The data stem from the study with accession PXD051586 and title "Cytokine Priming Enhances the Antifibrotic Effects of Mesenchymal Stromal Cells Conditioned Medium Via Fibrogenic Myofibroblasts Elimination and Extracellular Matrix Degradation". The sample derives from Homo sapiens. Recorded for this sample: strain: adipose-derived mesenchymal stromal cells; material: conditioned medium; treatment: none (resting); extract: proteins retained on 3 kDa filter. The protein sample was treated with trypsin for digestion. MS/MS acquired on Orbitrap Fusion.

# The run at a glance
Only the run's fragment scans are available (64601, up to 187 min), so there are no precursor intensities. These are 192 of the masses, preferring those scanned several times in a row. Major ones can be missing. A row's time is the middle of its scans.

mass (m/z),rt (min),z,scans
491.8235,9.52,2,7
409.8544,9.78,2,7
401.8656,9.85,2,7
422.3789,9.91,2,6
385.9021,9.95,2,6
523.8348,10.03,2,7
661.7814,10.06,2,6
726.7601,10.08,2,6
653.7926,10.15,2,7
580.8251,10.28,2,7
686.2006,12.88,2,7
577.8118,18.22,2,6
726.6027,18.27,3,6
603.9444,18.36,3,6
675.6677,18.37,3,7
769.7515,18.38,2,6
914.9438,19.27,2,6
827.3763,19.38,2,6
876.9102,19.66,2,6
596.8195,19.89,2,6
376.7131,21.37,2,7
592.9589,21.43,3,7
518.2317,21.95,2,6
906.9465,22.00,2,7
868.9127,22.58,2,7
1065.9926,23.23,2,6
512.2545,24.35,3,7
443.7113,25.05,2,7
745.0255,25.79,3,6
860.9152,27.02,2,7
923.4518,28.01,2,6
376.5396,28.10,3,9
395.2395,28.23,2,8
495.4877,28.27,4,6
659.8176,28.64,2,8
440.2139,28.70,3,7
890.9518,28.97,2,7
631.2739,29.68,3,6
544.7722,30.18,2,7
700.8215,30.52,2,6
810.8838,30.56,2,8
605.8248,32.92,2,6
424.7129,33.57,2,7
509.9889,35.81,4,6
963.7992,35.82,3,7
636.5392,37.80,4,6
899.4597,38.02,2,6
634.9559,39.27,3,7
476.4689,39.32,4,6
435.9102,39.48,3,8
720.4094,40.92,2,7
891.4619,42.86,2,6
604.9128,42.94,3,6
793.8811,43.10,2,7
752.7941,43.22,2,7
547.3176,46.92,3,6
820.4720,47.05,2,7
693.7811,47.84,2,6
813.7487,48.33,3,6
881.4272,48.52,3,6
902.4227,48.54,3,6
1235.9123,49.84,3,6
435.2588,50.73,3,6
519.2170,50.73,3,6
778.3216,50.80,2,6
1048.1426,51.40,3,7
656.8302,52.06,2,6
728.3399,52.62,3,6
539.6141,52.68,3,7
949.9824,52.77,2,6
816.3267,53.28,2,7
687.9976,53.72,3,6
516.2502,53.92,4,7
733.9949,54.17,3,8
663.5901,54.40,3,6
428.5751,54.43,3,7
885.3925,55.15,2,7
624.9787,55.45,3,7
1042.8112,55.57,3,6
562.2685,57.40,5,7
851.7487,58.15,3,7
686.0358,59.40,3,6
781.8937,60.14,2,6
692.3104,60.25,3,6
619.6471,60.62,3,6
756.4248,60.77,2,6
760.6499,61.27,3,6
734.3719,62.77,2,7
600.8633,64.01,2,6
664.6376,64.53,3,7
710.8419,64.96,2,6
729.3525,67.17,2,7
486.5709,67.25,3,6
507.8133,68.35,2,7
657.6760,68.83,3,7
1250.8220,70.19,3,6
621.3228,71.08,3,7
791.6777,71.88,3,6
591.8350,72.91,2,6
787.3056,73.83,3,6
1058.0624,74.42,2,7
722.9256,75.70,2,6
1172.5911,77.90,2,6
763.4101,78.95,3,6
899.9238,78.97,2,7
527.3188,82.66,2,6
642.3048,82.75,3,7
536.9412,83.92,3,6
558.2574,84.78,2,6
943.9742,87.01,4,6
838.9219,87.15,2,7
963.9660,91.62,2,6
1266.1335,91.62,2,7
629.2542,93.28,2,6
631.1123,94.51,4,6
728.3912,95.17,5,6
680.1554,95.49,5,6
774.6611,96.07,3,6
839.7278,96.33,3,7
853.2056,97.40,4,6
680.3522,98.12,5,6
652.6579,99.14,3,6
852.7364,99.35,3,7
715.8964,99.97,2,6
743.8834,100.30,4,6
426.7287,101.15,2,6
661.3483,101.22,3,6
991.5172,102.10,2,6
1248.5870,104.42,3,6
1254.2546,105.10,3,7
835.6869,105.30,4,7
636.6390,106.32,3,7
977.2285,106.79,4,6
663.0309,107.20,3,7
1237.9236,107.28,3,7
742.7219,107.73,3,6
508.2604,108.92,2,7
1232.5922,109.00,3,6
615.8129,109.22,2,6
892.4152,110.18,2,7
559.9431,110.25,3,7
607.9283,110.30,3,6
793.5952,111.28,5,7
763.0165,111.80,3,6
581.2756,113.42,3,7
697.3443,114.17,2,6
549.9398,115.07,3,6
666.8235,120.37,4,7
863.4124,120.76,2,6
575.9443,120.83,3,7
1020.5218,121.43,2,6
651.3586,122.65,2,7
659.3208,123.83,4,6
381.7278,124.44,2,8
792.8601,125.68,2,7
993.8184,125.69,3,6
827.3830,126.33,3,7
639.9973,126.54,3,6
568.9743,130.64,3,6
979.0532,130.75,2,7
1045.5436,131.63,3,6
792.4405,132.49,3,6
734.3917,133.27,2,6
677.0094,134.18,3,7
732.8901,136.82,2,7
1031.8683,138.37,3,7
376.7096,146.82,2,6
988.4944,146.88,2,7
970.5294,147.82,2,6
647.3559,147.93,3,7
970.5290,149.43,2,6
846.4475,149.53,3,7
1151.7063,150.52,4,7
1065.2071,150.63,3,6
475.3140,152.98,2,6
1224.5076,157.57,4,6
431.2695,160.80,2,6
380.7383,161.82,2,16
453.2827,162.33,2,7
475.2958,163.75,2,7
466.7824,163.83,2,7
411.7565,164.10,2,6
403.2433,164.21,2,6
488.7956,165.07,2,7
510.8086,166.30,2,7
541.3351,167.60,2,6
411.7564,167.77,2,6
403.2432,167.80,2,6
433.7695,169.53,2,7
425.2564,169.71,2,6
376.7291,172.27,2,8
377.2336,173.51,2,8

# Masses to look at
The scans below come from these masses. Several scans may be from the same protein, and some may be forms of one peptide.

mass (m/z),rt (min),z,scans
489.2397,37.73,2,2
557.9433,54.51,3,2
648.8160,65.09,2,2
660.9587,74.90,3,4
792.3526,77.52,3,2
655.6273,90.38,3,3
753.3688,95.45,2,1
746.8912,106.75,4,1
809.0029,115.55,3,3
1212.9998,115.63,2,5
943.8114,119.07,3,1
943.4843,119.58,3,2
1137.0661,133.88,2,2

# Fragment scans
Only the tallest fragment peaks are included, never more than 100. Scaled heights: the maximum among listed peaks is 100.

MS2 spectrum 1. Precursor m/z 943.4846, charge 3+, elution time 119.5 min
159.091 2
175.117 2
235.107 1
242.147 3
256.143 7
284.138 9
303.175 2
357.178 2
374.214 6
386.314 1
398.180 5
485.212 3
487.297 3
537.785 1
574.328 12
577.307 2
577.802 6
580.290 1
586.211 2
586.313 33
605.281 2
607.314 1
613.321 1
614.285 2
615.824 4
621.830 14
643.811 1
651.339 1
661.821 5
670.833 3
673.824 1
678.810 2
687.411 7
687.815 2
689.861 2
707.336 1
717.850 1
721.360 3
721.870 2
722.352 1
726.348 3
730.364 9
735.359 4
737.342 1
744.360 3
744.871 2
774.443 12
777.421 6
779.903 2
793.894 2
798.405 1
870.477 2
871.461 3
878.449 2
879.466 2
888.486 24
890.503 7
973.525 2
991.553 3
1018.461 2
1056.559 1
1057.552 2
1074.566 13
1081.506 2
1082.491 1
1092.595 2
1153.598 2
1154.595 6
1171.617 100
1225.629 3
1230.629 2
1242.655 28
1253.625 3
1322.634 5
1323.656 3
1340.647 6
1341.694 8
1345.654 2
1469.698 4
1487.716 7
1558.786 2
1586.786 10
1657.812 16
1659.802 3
Likeliest peptide: LQDGLLHITTC[Carboxymethyl]SFVAPWNSLSLAQR
How sure: 99%
Source protein: Metalloproteinase inhibitor 1 (TIMP1, P01033)
Fragment annotation: 159.091 is W immonium | 175.117 is y1 | 235.107 is int(SF) | 242.147 is b2 | 256.143 is int(PW-CO) | 284.138 is int(PW) | 303.175 is y2 | 357.178 is b3 | 374.214 is y3 | 398.180 is int(PWN) | 485.212 is int(PWNS) | 487.297 is y4 | 537.785 is y9^2 | 574.328 is y5 | 577.307 is y10-H2O^2 | 577.802 is y10-NH3^2 | 586.313 is y10^2 | 613.321 is y11-NH3^2 | 621.830 is y11^2 | 661.821 is b12-H2O^2 | 670.833 is b12^2 | 687.411 is y6 | 735.359 is b13-H2O^2 | 744.360 is b13^2 | 774.443 is y7 | 777.421 is b7 | 779.903 is y14-NH3^2 | 793.894 is b14^2 | 870.477 is y8-H2O | 871.461 is y8-NH3 | 888.486 is y8 | 890.503 is b8 | 991.553 is b9 | 1056.559 is y9-H2O | 1074.566 is y9 | 1092.595 is b10 | 1153.598 is y10-H2O | 1154.595 is y10-NH3 | 1171.617 is y10 | 1225.629 is y11-NH3 | 1242.655 is y11 | 1253.625 is b11 | 1322.634 is b12-H2O | 1340.647 is b12 | 1469.698 is b13-H2O | 1487.716 is b13 | 1558.786 is y14-NH3 | 1586.786 is b14 | 1657.812 is b15

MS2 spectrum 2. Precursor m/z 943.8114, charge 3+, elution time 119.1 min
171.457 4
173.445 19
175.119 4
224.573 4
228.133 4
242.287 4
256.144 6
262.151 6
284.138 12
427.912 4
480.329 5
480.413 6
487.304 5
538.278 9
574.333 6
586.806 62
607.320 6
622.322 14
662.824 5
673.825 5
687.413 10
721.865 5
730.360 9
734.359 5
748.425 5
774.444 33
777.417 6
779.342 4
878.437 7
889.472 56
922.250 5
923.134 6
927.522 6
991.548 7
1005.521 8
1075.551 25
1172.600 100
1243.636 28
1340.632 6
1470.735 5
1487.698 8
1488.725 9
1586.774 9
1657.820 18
Relative to scan 1, this peptide measures about 0.98 Da heavier. Recurring here: scan 1's b13, b14, b15, y1, y4, y5, y6 and y7. Moved by the same mass, divided by the ion's charge: that scan's y8 to 889.472, y9 to 1075.551, y9^2 to 538.278, y10 to 1172.600, y10^2 to 586.806.
Likeliest peptide: LQDGLLHITTC[Carboxymethyl]SFVAPWN[Deamidated]SLSLAQR
How sure: 99%
Source protein: Metalloproteinase inhibitor 1 (TIMP1, P01033)
Fragment annotation: 175.119 is y1 | 256.144 is int(PW-CO) | 284.138 is int(PW) | 487.304 is y4 | 538.278 is y9^2 | 574.333 is y5 | 586.806 is y10^2 | 622.322 is y11^2 | 687.413 is y6 | 774.444 is y7 | 777.417 is b7 | 889.472 is y8 | 991.548 is b9 | 1075.551 is y9 | 1172.600 is y10 | 1243.636 is y11 | 1340.632 is b12 | 1487.698 is b13 | 1586.774 is b14 | 1657.820 is b15

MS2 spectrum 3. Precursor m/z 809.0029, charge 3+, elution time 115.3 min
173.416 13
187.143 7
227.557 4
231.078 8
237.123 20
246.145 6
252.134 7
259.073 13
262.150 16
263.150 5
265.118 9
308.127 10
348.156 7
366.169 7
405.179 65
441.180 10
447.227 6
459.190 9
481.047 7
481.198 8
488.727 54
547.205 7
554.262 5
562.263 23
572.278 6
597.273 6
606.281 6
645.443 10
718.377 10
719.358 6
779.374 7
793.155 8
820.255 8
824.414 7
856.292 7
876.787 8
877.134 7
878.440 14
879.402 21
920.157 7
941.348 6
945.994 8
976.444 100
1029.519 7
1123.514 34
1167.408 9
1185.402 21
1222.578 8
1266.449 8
Likeliest peptide: TYTVGC[Carboxymethyl]EEC[Carboxymethyl]TVFPC[Carboxymethyl]LSIPC[Carboxymethyl]K
How sure: 99%
Source protein: Metalloproteinase inhibitor 1 (TIMP1, P01033)
Fragment annotation: 231.078 is int(PC[Carboxymethyl]-CO) | 237.123 is a2 | 259.073 is int(PC[Carboxymethyl]) | 265.118 is b2 | 308.127 is y2 | 348.156 is b3-H2O | 366.169 is b3 | 405.179 is y3 | 447.227 is b4-H2O | 459.190 is int(PC[Carboxymethyl]LS) | 488.727 is y8^2 | 562.263 is y9^2 | 572.278 is int(PC[Carboxymethyl]LSI) | 718.377 is y6 | 879.402 is y7 | 941.348 is b8 | 976.444 is y8 | 1123.514 is y9 | 1185.402 is b10-H2O | 1222.578 is y10

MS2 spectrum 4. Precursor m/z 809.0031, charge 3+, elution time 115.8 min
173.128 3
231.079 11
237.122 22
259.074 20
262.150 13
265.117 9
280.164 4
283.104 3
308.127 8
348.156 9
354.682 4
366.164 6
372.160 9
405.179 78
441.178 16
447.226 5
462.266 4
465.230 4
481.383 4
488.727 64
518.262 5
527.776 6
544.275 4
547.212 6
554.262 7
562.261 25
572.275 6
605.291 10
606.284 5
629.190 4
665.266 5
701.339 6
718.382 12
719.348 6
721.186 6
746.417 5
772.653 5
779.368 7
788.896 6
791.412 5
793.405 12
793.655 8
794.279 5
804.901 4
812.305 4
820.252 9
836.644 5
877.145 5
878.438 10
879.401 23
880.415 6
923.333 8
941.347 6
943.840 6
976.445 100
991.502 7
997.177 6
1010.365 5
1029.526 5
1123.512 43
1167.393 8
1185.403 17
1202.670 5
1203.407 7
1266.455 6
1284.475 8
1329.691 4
Same precursor as scan 3 and at about the same time. Shared peaks include scan 3's y2, y3, y6, y7, y8, y8^2, y9 and y9^2.
Likeliest peptide: TYTVGC[Carboxymethyl]EEC[Carboxymethyl]TVFPC[Carboxymethyl]LSIPC[Carboxymethyl]K
How sure: 99%
Source protein: Metalloproteinase inhibitor 1 (TIMP1, P01033)
Fragment annotation: 231.079 is int(PC[Carboxymethyl]-CO) | 237.122 is a2 | 259.074 is int(PC[Carboxymethyl]) | 265.117 is b2 | 308.127 is y2 | 348.156 is b3-H2O | 366.164 is b3 | 372.160 is int(PC[Carboxymethyl]L) | 405.179 is y3 | 447.226 is b4-H2O | 465.230 is b4 | 488.727 is y8^2 | 518.262 is y4 | 562.261 is y9^2 | 572.275 is int(PC[Carboxymethyl]LSI) | 605.291 is y5 | 665.266 is b6-H2O | 718.382 is y6 | 812.305 is b7 | 879.401 is y7 | 923.333 is b8-H2O | 941.347 is b8 | 976.445 is y8 | 1123.512 is y9 | 1185.403 is b10-H2O | 1203.407 is b10 | 1284.475 is b11-H2O

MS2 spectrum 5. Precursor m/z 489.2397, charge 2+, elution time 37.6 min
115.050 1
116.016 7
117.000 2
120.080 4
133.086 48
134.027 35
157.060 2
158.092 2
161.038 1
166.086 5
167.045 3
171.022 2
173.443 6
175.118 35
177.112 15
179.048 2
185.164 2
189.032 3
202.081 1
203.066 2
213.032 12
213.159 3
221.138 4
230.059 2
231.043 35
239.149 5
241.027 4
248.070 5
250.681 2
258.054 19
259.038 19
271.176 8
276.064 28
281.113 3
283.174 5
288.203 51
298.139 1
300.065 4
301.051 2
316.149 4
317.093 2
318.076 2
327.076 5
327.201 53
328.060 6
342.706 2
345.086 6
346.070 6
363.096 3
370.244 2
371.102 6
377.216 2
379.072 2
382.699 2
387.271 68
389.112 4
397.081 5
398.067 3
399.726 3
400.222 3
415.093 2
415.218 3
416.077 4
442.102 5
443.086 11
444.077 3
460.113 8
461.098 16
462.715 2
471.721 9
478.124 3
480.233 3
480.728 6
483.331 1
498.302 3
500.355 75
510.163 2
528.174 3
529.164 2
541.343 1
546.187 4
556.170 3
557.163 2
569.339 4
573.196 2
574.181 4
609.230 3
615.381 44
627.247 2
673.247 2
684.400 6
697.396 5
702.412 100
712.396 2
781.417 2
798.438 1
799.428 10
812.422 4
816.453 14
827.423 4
Likeliest peptide: C[Carboxymethyl]NSDLVIR
How sure: 99%
Source protein: Metalloproteinase inhibitor 1 (TIMP1, P01033) (or a close relative)
Fragment annotation: 134.027 is a1 | 158.092 is y1-NH3 | 175.118 is y1 | 185.164 is int(LV-CO) | 202.081 is int(NS) | 203.066 is int(SD) | 213.159 is int(LV) | 248.070 is a2 | 250.681 is y4^2 | 258.054 is b2-H2O | 259.038 is b2-NH3 | 271.176 is y2-NH3 | 276.064 is b2 | 288.203 is y2 | 298.139 is int(SDL-H2O) | 316.149 is int(SDL) | 342.706 is y6-H2O^2 | 345.086 is b3-H2O | 346.070 is b3-NH3 | 363.096 is b3 | 370.244 is y3-NH3 | 387.271 is y3 | 399.726 is y7-H2O^2 | 400.222 is y7-NH3^2 | 415.218 is int(SDLV) | 460.113 is b4-H2O | 461.098 is b4-NH3 | 478.124 is b4 | 480.233 is p-H2O^2 | 480.728 is p-NH3^2 | 483.331 is y4-NH3 | 500.355 is y4 | 573.196 is b5-H2O | 574.181 is b5-NH3 | 615.381 is y5 | 673.247 is b6-NH3 | 684.400 is y6-H2O | 702.412 is y6 | 798.438 is y7-H2O | 799.428 is y7-NH3 | 816.453 is y7

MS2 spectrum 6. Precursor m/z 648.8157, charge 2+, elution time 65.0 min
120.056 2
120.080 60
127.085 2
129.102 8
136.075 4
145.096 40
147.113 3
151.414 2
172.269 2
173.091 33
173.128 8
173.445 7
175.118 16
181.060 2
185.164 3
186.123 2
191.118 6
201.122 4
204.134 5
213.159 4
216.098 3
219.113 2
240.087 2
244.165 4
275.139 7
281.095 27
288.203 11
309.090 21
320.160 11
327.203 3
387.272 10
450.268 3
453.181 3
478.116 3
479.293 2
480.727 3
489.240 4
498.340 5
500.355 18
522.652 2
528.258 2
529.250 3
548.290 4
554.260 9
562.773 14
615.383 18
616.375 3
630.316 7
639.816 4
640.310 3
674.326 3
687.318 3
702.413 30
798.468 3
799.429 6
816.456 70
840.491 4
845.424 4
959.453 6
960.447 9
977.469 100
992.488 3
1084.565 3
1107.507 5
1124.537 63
Against scan 5, the neutral mass is about 319.15 Da heavier. Shared peaks include scan 5's y1, y2, y3, y4, y5, y6 and y7.
Likeliest peptide: TAFC[Carboxymethyl]NSDLVIR
How sure: 99%
Source protein: Metalloproteinase inhibitor 1 (TIMP1, P01033)
Fragment annotation: 120.080 is F immonium | 145.096 is a2 | 173.091 is b2 | 175.118 is y1 | 185.164 is int(LV-CO) | 191.118 is int(AF-CO) | 213.159 is int(LV) | 219.113 is int(AF) | 281.095 is int(FC[Carboxymethyl]-CO) | 288.203 is y2 | 309.090 is int(FC[Carboxymethyl]) | 320.160 is b3 | 387.272 is y3 | 480.727 is y8-NH3^2 | 489.240 is y8^2 | 500.355 is y4 | 554.260 is y9-NH3^2 | 562.773 is y9^2 | 615.383 is y5 | 639.816 is p-H2O^2 | 702.413 is y6 | 799.429 is y7-NH3 | 816.456 is y7 | 959.453 is y8-H2O | 960.447 is y8-NH3 | 977.469 is y8 | 1107.507 is y9-NH3 | 1124.537 is y9

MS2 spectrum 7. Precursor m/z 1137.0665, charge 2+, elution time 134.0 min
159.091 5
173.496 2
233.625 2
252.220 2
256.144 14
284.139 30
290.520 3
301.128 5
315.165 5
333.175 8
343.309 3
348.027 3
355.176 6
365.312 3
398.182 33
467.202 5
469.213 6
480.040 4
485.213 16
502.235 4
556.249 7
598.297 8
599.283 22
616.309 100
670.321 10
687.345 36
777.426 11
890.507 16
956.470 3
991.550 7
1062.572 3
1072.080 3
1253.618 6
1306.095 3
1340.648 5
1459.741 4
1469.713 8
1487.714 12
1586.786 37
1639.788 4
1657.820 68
Against scan 1, this peptide measures about 555.31 Da lighter. Recurring here: scan 1's b7, b8, b9, b11, b12, b13, b14 and b15. Shifted by that mass: scan 1's y8 to 333.175 (y3 here), y10 to 616.309 (y5 here), y11 to 687.345 (y6 here).
Likeliest peptide: LQDGLLHITTC[Carboxymethyl]SFVAPWNSL
How sure: 90%
Source protein: Metalloproteinase inhibitor 1 (TIMP1, P01033)
Fragment annotation: 159.091 is W immonium | 256.144 is int(PW-CO) | 284.139 is int(PW) | 301.128 is int(WN) | 315.165 is y3-H2O | 333.175 is y3 | 355.176 is int(APW) | 398.182 is int(PWN) | 485.213 is int(PWNS) | 598.297 is y5-H2O | 599.283 is y5-NH3 | 616.309 is y5 | 670.321 is y6-NH3 | 687.345 is y6 | 777.426 is b7 | 890.507 is b8 | 991.550 is b9 | 1253.618 is b11 | 1340.648 is b12 | 1469.713 is b13-H2O | 1487.714 is b13 | 1586.786 is b14 | 1657.820 is b15

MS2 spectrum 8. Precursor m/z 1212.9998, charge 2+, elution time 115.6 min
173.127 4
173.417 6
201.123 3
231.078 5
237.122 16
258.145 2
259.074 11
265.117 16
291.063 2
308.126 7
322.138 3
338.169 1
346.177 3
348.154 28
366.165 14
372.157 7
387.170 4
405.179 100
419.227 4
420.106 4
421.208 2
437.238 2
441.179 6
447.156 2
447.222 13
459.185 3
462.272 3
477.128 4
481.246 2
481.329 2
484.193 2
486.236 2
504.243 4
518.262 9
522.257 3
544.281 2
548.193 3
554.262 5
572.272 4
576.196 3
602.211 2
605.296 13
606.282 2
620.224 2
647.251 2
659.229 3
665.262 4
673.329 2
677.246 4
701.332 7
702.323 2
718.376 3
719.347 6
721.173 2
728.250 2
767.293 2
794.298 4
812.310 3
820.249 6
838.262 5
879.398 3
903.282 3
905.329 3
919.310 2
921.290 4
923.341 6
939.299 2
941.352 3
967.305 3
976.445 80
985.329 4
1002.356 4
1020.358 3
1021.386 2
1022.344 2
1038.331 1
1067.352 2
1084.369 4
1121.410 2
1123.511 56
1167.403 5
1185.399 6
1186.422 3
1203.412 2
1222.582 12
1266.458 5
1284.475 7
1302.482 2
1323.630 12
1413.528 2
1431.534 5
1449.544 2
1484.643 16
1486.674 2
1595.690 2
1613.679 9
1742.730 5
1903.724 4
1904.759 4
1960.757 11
The same neutral mass as scan 3, at another charge and at about the same time. Shared peaks include scan 3's b8, y2, y3, y6, y7, y8, y9 and y10.
Likeliest peptide: TYTVGC[Carboxymethyl]EEC[Carboxymethyl]TVFPC[Carboxymethyl]LSIPC[Carboxymethyl]K
How sure: 99%
Source protein: Metalloproteinase inhibitor 1 (TIMP1, P01033)
Fragment annotation: 173.127 is int(TV-CO) | 201.123 is int(TV) | 231.078 is int(PC[Carboxymethyl]-CO) | 237.122 is a2 | 258.145 is int(TVG) | 259.074 is int(PC[Carboxymethyl]) | 265.117 is b2 | 291.063 is int(C[Carboxymethyl]E) | 308.126 is y2 | 338.169 is a3 | 348.154 is b3-H2O | 366.165 is b3 | 372.157 is int(PC[Carboxymethyl]L) | 387.170 is y3-H2O | 405.179 is y3 | 420.106 is int(C[Carboxymethyl]EE) | 421.208 is int(YTVG) | 447.156 is int(VGC[Carboxymethyl]E) | 447.222 is b4-H2O | 459.185 is int(PC[Carboxymethyl]LS) | 477.128 is int(GC[Carboxymethyl]EE) | 504.243 is b5-H2O | 518.262 is y4 | 522.257 is b5 | 572.272 is int(PC[Carboxymethyl]LSI) | 605.296 is y5 | 665.262 is b6-H2O | 718.376 is y6 | 794.298 is b7-H2O | 812.310 is b7 | 879.398 is y7 | 923.341 is b8-H2O | 941.352 is b8 | 976.445 is y8 | 1123.511 is y9 | 1185.399 is b10-H2O | 1203.412 is b10 | 1222.582 is y10 | 1284.475 is b11-H2O | 1302.482 is b11 | 1323.630 is y11 | 1431.534 is b12-H2O | 1449.544 is b12 | 1484.643 is y12 | 1613.679 is y13 | 1742.730 is y14 | 1903.724 is y15 | 1960.757 is y16

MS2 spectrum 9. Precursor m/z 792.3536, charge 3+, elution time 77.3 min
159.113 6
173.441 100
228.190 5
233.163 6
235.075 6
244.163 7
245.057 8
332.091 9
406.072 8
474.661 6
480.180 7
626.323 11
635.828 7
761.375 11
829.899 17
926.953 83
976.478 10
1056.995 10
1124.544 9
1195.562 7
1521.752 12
Likeliest peptide: C[Carboxymethyl]TC[Carboxymethyl]VPPHPQTAFC[Carboxymethyl]NSDLVIR
How sure: 90%
Source protein: Metalloproteinase inhibitor 1 (TIMP1, P01033)
Fragment annotation: 235.075 is a2 | 245.057 is b2-H2O | 406.072 is b3-H2O | 761.375 is y13^2 | 829.899 is y14^2 | 926.953 is y16^2 | 976.478 is y17^2 | 1056.995 is y18^2 | 1124.544 is y9 | 1195.562 is y10 | 1521.752 is y13

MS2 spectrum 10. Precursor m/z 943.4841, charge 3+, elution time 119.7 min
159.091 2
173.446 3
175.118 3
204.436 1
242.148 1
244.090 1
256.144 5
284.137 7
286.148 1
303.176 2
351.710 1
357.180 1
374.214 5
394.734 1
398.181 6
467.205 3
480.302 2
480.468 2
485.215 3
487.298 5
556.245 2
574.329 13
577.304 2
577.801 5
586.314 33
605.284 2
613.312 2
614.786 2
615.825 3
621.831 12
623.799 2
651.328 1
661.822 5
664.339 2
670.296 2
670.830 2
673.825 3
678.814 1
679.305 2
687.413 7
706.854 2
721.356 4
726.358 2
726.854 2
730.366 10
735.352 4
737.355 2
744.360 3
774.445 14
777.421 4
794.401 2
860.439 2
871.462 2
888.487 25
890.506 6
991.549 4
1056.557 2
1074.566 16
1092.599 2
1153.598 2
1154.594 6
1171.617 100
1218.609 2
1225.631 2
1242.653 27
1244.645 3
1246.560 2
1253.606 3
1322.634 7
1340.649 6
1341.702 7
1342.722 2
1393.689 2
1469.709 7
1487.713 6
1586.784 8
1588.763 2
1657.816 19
Same precursor as scan 1 and at about the same time. Shared peaks include that scan's y6, y7, y8, y9, y10, y10^2, y11 and y11^2.
Likeliest peptide: LQDGLLHITTC[Carboxymethyl]SFVAPWNSLSLAQR
How sure: 98%
Source protein: Metalloproteinase inhibitor 1 (TIMP1, P01033)
Fragment annotation: 159.091 is W immonium | 175.118 is y1 | 242.148 is b2 | 244.090 is int(QD) | 256.144 is int(PW-CO) | 284.137 is int(PW) | 286.148 is y2-NH3 | 303.176 is y2 | 357.180 is b3 | 374.214 is y3 | 398.181 is int(PWN) | 485.215 is int(PWNS) | 487.298 is y4 | 574.329 is y5 | 577.304 is y10-H2O^2 | 577.801 is y10-NH3^2 | 586.314 is y10^2 | 613.312 is y11-NH3^2 | 621.831 is y11^2 | 661.822 is b12-H2O^2 | 670.830 is b12^2 | 687.413 is y6 | 735.352 is b13-H2O^2 | 744.360 is b13^2 | 774.445 is y7 | 777.421 is b7 | 871.462 is y8-NH3 | 888.487 is y8 | 890.506 is b8 | 991.549 is b9 | 1056.557 is y9-H2O | 1074.566 is y9 | 1092.599 is b10 | 1153.598 is y10-H2O | 1154.594 is y10-NH3 | 1171.617 is y10 | 1225.631 is y11-NH3 | 1242.653 is y11 | 1253.606 is b11 | 1322.634 is b12-H2O | 1340.649 is b12 | 1469.709 is b13-H2O | 1487.713 is b13 | 1586.784 is b14 | 1657.816 is b15

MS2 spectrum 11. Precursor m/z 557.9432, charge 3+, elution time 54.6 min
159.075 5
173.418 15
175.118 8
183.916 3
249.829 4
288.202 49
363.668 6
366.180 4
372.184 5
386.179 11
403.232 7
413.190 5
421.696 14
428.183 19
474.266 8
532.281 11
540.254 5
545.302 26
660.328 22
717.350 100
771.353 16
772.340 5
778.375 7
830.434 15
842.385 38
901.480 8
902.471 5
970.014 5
Likeliest peptide: M[Oxidation]YKGFQALGDAADIR
How sure: 99%
Source protein: Metalloproteinase inhibitor 1 (TIMP1, P01033)
Fragment annotation: 175.118 is y1 | 288.202 is y2 | 386.179 is b6^2 | 403.232 is y3 | 421.696 is b7^2 | 474.266 is y4 | 545.302 is y5 | 660.328 is y6 | 717.350 is y7 | 771.353 is b6 | 830.434 is y8 | 842.385 is b7 | 901.480 is y9

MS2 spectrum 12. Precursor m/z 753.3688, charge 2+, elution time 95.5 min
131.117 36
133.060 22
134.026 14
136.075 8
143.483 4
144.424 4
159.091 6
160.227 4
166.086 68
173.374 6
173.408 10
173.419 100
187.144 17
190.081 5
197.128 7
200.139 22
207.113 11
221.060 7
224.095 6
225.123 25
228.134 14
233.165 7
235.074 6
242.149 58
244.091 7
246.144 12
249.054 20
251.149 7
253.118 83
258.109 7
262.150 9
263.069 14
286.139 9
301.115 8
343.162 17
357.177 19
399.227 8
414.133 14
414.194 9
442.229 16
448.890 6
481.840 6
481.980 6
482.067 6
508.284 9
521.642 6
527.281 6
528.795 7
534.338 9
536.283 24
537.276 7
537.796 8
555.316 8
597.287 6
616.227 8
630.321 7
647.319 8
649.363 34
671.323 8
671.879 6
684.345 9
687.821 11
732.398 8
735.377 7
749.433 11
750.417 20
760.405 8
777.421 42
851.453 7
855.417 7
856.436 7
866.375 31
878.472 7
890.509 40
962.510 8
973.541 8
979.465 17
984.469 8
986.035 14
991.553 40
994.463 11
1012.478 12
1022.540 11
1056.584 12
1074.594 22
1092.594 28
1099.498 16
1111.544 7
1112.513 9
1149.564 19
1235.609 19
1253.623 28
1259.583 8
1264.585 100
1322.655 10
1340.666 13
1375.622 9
Relative to scan 7, the neutral mass is about 767.40 Da lighter. The peaks in common include that scan's b7, b8, b9, b11 and b12.
Likeliest peptide: LQDGLLHITTC[Carboxymethyl]SF
How sure: 99%
Source protein: Metalloproteinase inhibitor 1 (TIMP1, P01033)
Fragment annotation: 166.086 is y1 | 221.060 is int(C[Carboxymethyl]S-CO) | 225.123 is b2-NH3 | 235.074 is int(TC[Carboxymethyl]-CO) | 242.149 is b2 | 244.091 is int(QD) | 249.054 is int(C[Carboxymethyl]S) | 251.149 is int(LH) | 253.118 is y2 | 263.069 is int(TC[Carboxymethyl]) | 286.139 is int(DGL) | 301.115 is int(QDG) | 357.177 is b3 | 414.133 is y3 | 414.194 is b4 | 527.281 is b5 | 537.796 is b10-H2O^2 | 616.227 is y5 | 687.821 is y12-H2O^2 | 749.433 is a7 | 760.405 is b7-NH3 | 777.421 is b7 | 866.375 is y7 | 890.509 is b8 | 973.541 is b9-H2O | 979.465 is y8 | 991.553 is b9 | 1074.594 is b10-H2O | 1092.594 is b10 | 1149.564 is y10 | 1235.609 is b11-H2O | 1253.623 is b11 | 1264.585 is y11 | 1322.655 is b12-H2O | 1340.666 is b12 | 1375.622 is y12-NH3

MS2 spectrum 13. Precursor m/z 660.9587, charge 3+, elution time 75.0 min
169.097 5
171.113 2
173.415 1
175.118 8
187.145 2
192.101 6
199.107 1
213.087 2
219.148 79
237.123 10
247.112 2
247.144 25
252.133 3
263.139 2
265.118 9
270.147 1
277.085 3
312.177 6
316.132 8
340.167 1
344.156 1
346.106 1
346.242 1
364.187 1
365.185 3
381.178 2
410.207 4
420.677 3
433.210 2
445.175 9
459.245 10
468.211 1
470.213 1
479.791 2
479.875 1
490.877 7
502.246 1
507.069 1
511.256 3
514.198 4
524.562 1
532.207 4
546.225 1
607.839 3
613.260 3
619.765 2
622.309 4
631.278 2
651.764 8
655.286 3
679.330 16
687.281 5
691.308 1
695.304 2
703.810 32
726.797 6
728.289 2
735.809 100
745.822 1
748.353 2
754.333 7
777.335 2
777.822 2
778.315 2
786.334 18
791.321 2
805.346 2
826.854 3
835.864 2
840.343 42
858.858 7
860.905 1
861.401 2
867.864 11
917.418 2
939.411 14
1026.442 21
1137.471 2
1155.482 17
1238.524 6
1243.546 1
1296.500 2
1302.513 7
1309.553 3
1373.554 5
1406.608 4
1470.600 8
Likeliest peptide: FVYTPAM[Oxidation]ESVC[Carboxymethyl]GYFHR
How sure: 99%
Source protein: Metalloproteinase inhibitor 1 (TIMP1, P01033)
Fragment annotation: 169.097 is int(PA) | 171.113 is int(TP-CO) | 175.118 is y1 | 199.107 is int(TP) | 219.148 is a2 | 237.123 is int(YT-CO) | 247.144 is b2 | 252.133 is int(TPA-H2O) | 263.139 is int(VY) | 265.118 is int(YT) | 270.147 is int(TPA) | 277.085 is int(M[Oxidation]E) | 312.177 is y2 | 316.132 is int(PAM[Oxidation]) | 340.167 is y5^2 | 364.187 is int(VYT) | 410.207 is b3 | 420.677 is y6^2 | 433.210 is int(YTPA) | 445.175 is int(PAM[Oxidation]E) | 459.245 is y3 | 470.213 is y7^2 | 511.256 is b4 | 532.207 is int(PAM[Oxidation]ES) | 619.765 is y10-CH4SO^2 | 622.309 is y4 | 631.278 is int(PAM[Oxidation]ESV) | 651.764 is y10^2 | 655.286 is p-NH3^3 | 679.330 is y5 | 687.281 is y11^2 | 703.810 is y12-CH4SO^2 | 726.797 is y12-H2O^2 | 735.809 is y12^2 | 754.333 is y13-CH4SO^2 | 777.335 is y13-H2O^2 | 777.822 is y13-NH3^2 | 786.334 is y13^2 | 835.864 is y14-CH4SO^2 | 840.343 is y6 | 858.858 is y14-H2O^2 | 867.864 is y14^2 | 939.411 is y7 | 1026.442 is y8 | 1137.471 is y9-H2O | 1155.482 is y9 | 1238.524 is y10-CH4SO | 1309.553 is y11-CH4SO | 1373.554 is y11 | 1406.608 is y12-CH4SO | 1470.600 is y12

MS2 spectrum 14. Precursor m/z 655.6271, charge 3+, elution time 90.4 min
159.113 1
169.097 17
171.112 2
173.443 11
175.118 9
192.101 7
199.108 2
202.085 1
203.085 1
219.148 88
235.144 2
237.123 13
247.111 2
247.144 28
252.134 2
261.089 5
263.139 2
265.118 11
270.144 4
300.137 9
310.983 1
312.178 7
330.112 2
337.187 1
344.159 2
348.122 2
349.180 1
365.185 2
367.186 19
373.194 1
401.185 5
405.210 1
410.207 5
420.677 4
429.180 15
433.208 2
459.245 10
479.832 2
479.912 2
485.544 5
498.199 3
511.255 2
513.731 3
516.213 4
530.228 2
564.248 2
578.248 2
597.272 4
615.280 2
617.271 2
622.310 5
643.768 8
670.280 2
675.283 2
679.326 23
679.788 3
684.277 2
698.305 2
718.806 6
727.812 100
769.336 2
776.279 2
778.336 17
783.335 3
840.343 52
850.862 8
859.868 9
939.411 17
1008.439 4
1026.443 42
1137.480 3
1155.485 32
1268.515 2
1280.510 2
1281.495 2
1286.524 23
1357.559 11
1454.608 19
Compared with scan 13, the neutral mass is about 15.99 Da lighter. Shared peaks include scan 13's y1, y2, y3, y4, y5, y6, y6^2 and y9. Shifted by that mass, divided by the ion's charge: scan 13's y10^2 to 643.768, y11 to 1357.559, y12 to 1454.608, y12^2 to 727.812, y13^2 to 778.336.
Likeliest peptide: FVYTPAMESVC[Carboxymethyl]GYFHR
How sure: 99%
Source protein: Metalloproteinase inhibitor 1 (TIMP1, P01033)
Fragment annotation: 169.097 is int(PA) | 171.112 is int(TP-CO) | 175.118 is y1 | 199.108 is int(TP) | 203.085 is int(AM) | 219.148 is a2 | 235.144 is int(VY-CO) | 237.123 is int(YT-CO) | 247.144 is b2 | 252.134 is int(TPA-H2O) | 261.089 is int(ME) | 263.139 is int(VY) | 265.118 is int(YT) | 270.144 is int(TPA) | 300.137 is int(PAM) | 312.178 is y2 | 330.112 is int(MES-H2O) | 348.122 is int(MES) | 401.185 is int(TPAM) | 410.207 is b3 | 420.677 is y6^2 | 429.180 is int(PAME) | 433.208 is int(YTPA) | 459.245 is y3 | 511.255 is b4 | 513.731 is y8^2 | 516.213 is int(PAMES) | 578.248 is y9^2 | 615.280 is int(PAMESV) | 622.310 is y4 | 643.768 is y10^2 | 670.280 is y11-H2O^2 | 679.326 is y5 | 718.806 is y12-H2O^2 | 727.812 is y12^2 | 769.336 is y13-H2O^2 | 778.336 is y13^2 | 840.343 is y6 | 850.862 is y14-H2O^2 | 859.868 is y14^2 | 1008.439 is b9-H2O | 1137.480 is y9-H2O | 1155.485 is y9 | 1268.515 is b11-H2O | 1357.559 is y11 | 1454.608 is y12

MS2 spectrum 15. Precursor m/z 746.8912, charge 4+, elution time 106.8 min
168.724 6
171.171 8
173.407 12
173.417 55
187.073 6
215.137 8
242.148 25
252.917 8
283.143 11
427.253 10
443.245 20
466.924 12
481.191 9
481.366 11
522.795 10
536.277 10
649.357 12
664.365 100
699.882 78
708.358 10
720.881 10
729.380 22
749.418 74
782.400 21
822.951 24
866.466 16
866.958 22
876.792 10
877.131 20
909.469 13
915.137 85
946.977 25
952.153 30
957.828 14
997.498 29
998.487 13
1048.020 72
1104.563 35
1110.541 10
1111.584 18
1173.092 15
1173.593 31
Compared with scan 1, this peptide measures about 156.10 Da heavier. The peaks in common include scan 1's b2. Moved by the same mass, divided by the ion's charge: scan 1's y10^2 to 664.365 (y11^2 here), y11^2 to 699.882 (y12^2 here).
Likeliest peptide: LQDGLLHITTC[Carboxymethyl]SFVAPWNSLSLAQRR
How sure: 99%
Source protein: Metalloproteinase inhibitor 1 (TIMP1, P01033)
Fragment annotation: 215.137 is y5^3 | 242.148 is b2 | 443.245 is y11^3 | 466.924 is y12^3 | 522.795 is y9^2 | 664.365 is y11^2 | 699.882 is y12^2 | 749.418 is y13^2 | 782.400 is y20^3 | 822.951 is y14^2 | 866.466 is y15^2 | 876.792 is y23^3 | 877.131 is y23^3 iso1 | 915.137 is y24^3 | 946.977 is y16^2 | 957.828 is y25^3 | 997.498 is y17^2 | 1048.020 is y18^2 | 1104.563 is y19^2 | 1173.092 is y20^2 | 1173.593 is y20^2 iso1

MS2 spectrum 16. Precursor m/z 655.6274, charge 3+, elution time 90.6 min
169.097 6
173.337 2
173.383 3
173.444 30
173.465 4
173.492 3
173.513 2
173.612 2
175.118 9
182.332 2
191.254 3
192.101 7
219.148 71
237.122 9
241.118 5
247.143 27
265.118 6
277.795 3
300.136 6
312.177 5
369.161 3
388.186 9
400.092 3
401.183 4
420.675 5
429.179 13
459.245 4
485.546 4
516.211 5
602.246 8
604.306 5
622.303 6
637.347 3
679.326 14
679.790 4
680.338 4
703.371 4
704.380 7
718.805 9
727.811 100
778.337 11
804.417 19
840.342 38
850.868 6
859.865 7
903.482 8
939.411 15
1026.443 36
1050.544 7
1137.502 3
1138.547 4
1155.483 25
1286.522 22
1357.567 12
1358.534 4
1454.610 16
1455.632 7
The same precursor as scan 14 and at about the same time. Recurring here: scan 14's y6, y6^2, y9, y11, y12, y12^2, y13^2 and y14^2.
Likeliest peptide: FVYTPAMESVC[Carboxymethyl]GYFHR
How sure: 99%
Source protein: Metalloproteinase inhibitor 1 (TIMP1, P01033)
Fragment annotation: 169.097 is int(PA) | 175.118 is y1 | 219.148 is a2 | 237.122 is int(YT-CO) | 247.143 is b2 | 265.118 is int(YT) | 300.136 is int(PAM) | 312.177 is y2 | 401.183 is int(TPAM) | 420.675 is y6^2 | 429.179 is int(PAME) | 459.245 is y3 | 516.211 is int(PAMES) | 622.303 is y4 | 679.326 is y5 | 718.805 is y12-H2O^2 | 727.811 is y12^2 | 778.337 is y13^2 | 840.342 is y6 | 850.868 is y14-H2O^2 | 859.865 is y14^2 | 1026.443 is b9 | 1155.483 is y9 | 1357.567 is y11 | 1454.610 is y12

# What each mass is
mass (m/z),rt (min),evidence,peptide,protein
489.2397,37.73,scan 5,C[Carboxymethyl]NSDLVIR,TIMP1 (or a close relative)
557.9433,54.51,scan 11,M[Oxidation]YKGFQALGDAADIR,TIMP1
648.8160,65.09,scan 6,TAFC[Carboxymethyl]NSDLVIR,TIMP1
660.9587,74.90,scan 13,FVYTPAM[Oxidation]ESVC[Carboxymethyl]GYFHR,TIMP1
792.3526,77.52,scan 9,C[Carboxymethyl]TC[Carboxymethyl]VPPHPQTAFC[Carboxymethyl]NSDLVIR,TIMP1
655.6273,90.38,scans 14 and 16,FVYTPAMESVC[Carboxymethyl]GYFHR,TIMP1
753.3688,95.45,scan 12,LQDGLLHITTC[Carboxymethyl]SF,TIMP1
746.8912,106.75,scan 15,LQDGLLHITTC[Carboxymethyl]SFVAPWNSLSLAQRR,TIMP1
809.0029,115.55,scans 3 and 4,TYTVGC[Carboxymethyl]EEC[Carboxymethyl]TVFPC[Carboxymethyl]LSIPC[Carboxymethyl]K,TIMP1
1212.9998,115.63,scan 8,TYTVGC[Carboxymethyl]EEC[Carboxymethyl]TVFPC[Carboxymethyl]LSIPC[Carboxymethyl]K,TIMP1
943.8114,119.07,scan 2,LQDGLLHITTC[Carboxymethyl]SFVAPWN[Deamidated]SLSLAQR,TIMP1
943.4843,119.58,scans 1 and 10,LQDGLLHITTC[Carboxymethyl]SFVAPWNSLSLAQR,TIMP1
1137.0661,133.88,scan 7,LQDGLLHITTC[Carboxymethyl]SFVAPWNSL,TIMP1

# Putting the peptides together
- Scans 1, 2, 3, 4, 5, 6, 7, 8, 9, 10, 11, 12, 13, 14, 15 and 16: 10 peptides of Metalloproteinase inhibitor 1 (TIMP1, P01033). These scans cover residues 24-43, 68-98, 112-137 and 142-161 of its 207 residues. 1 of the peptides could also come from a close relative.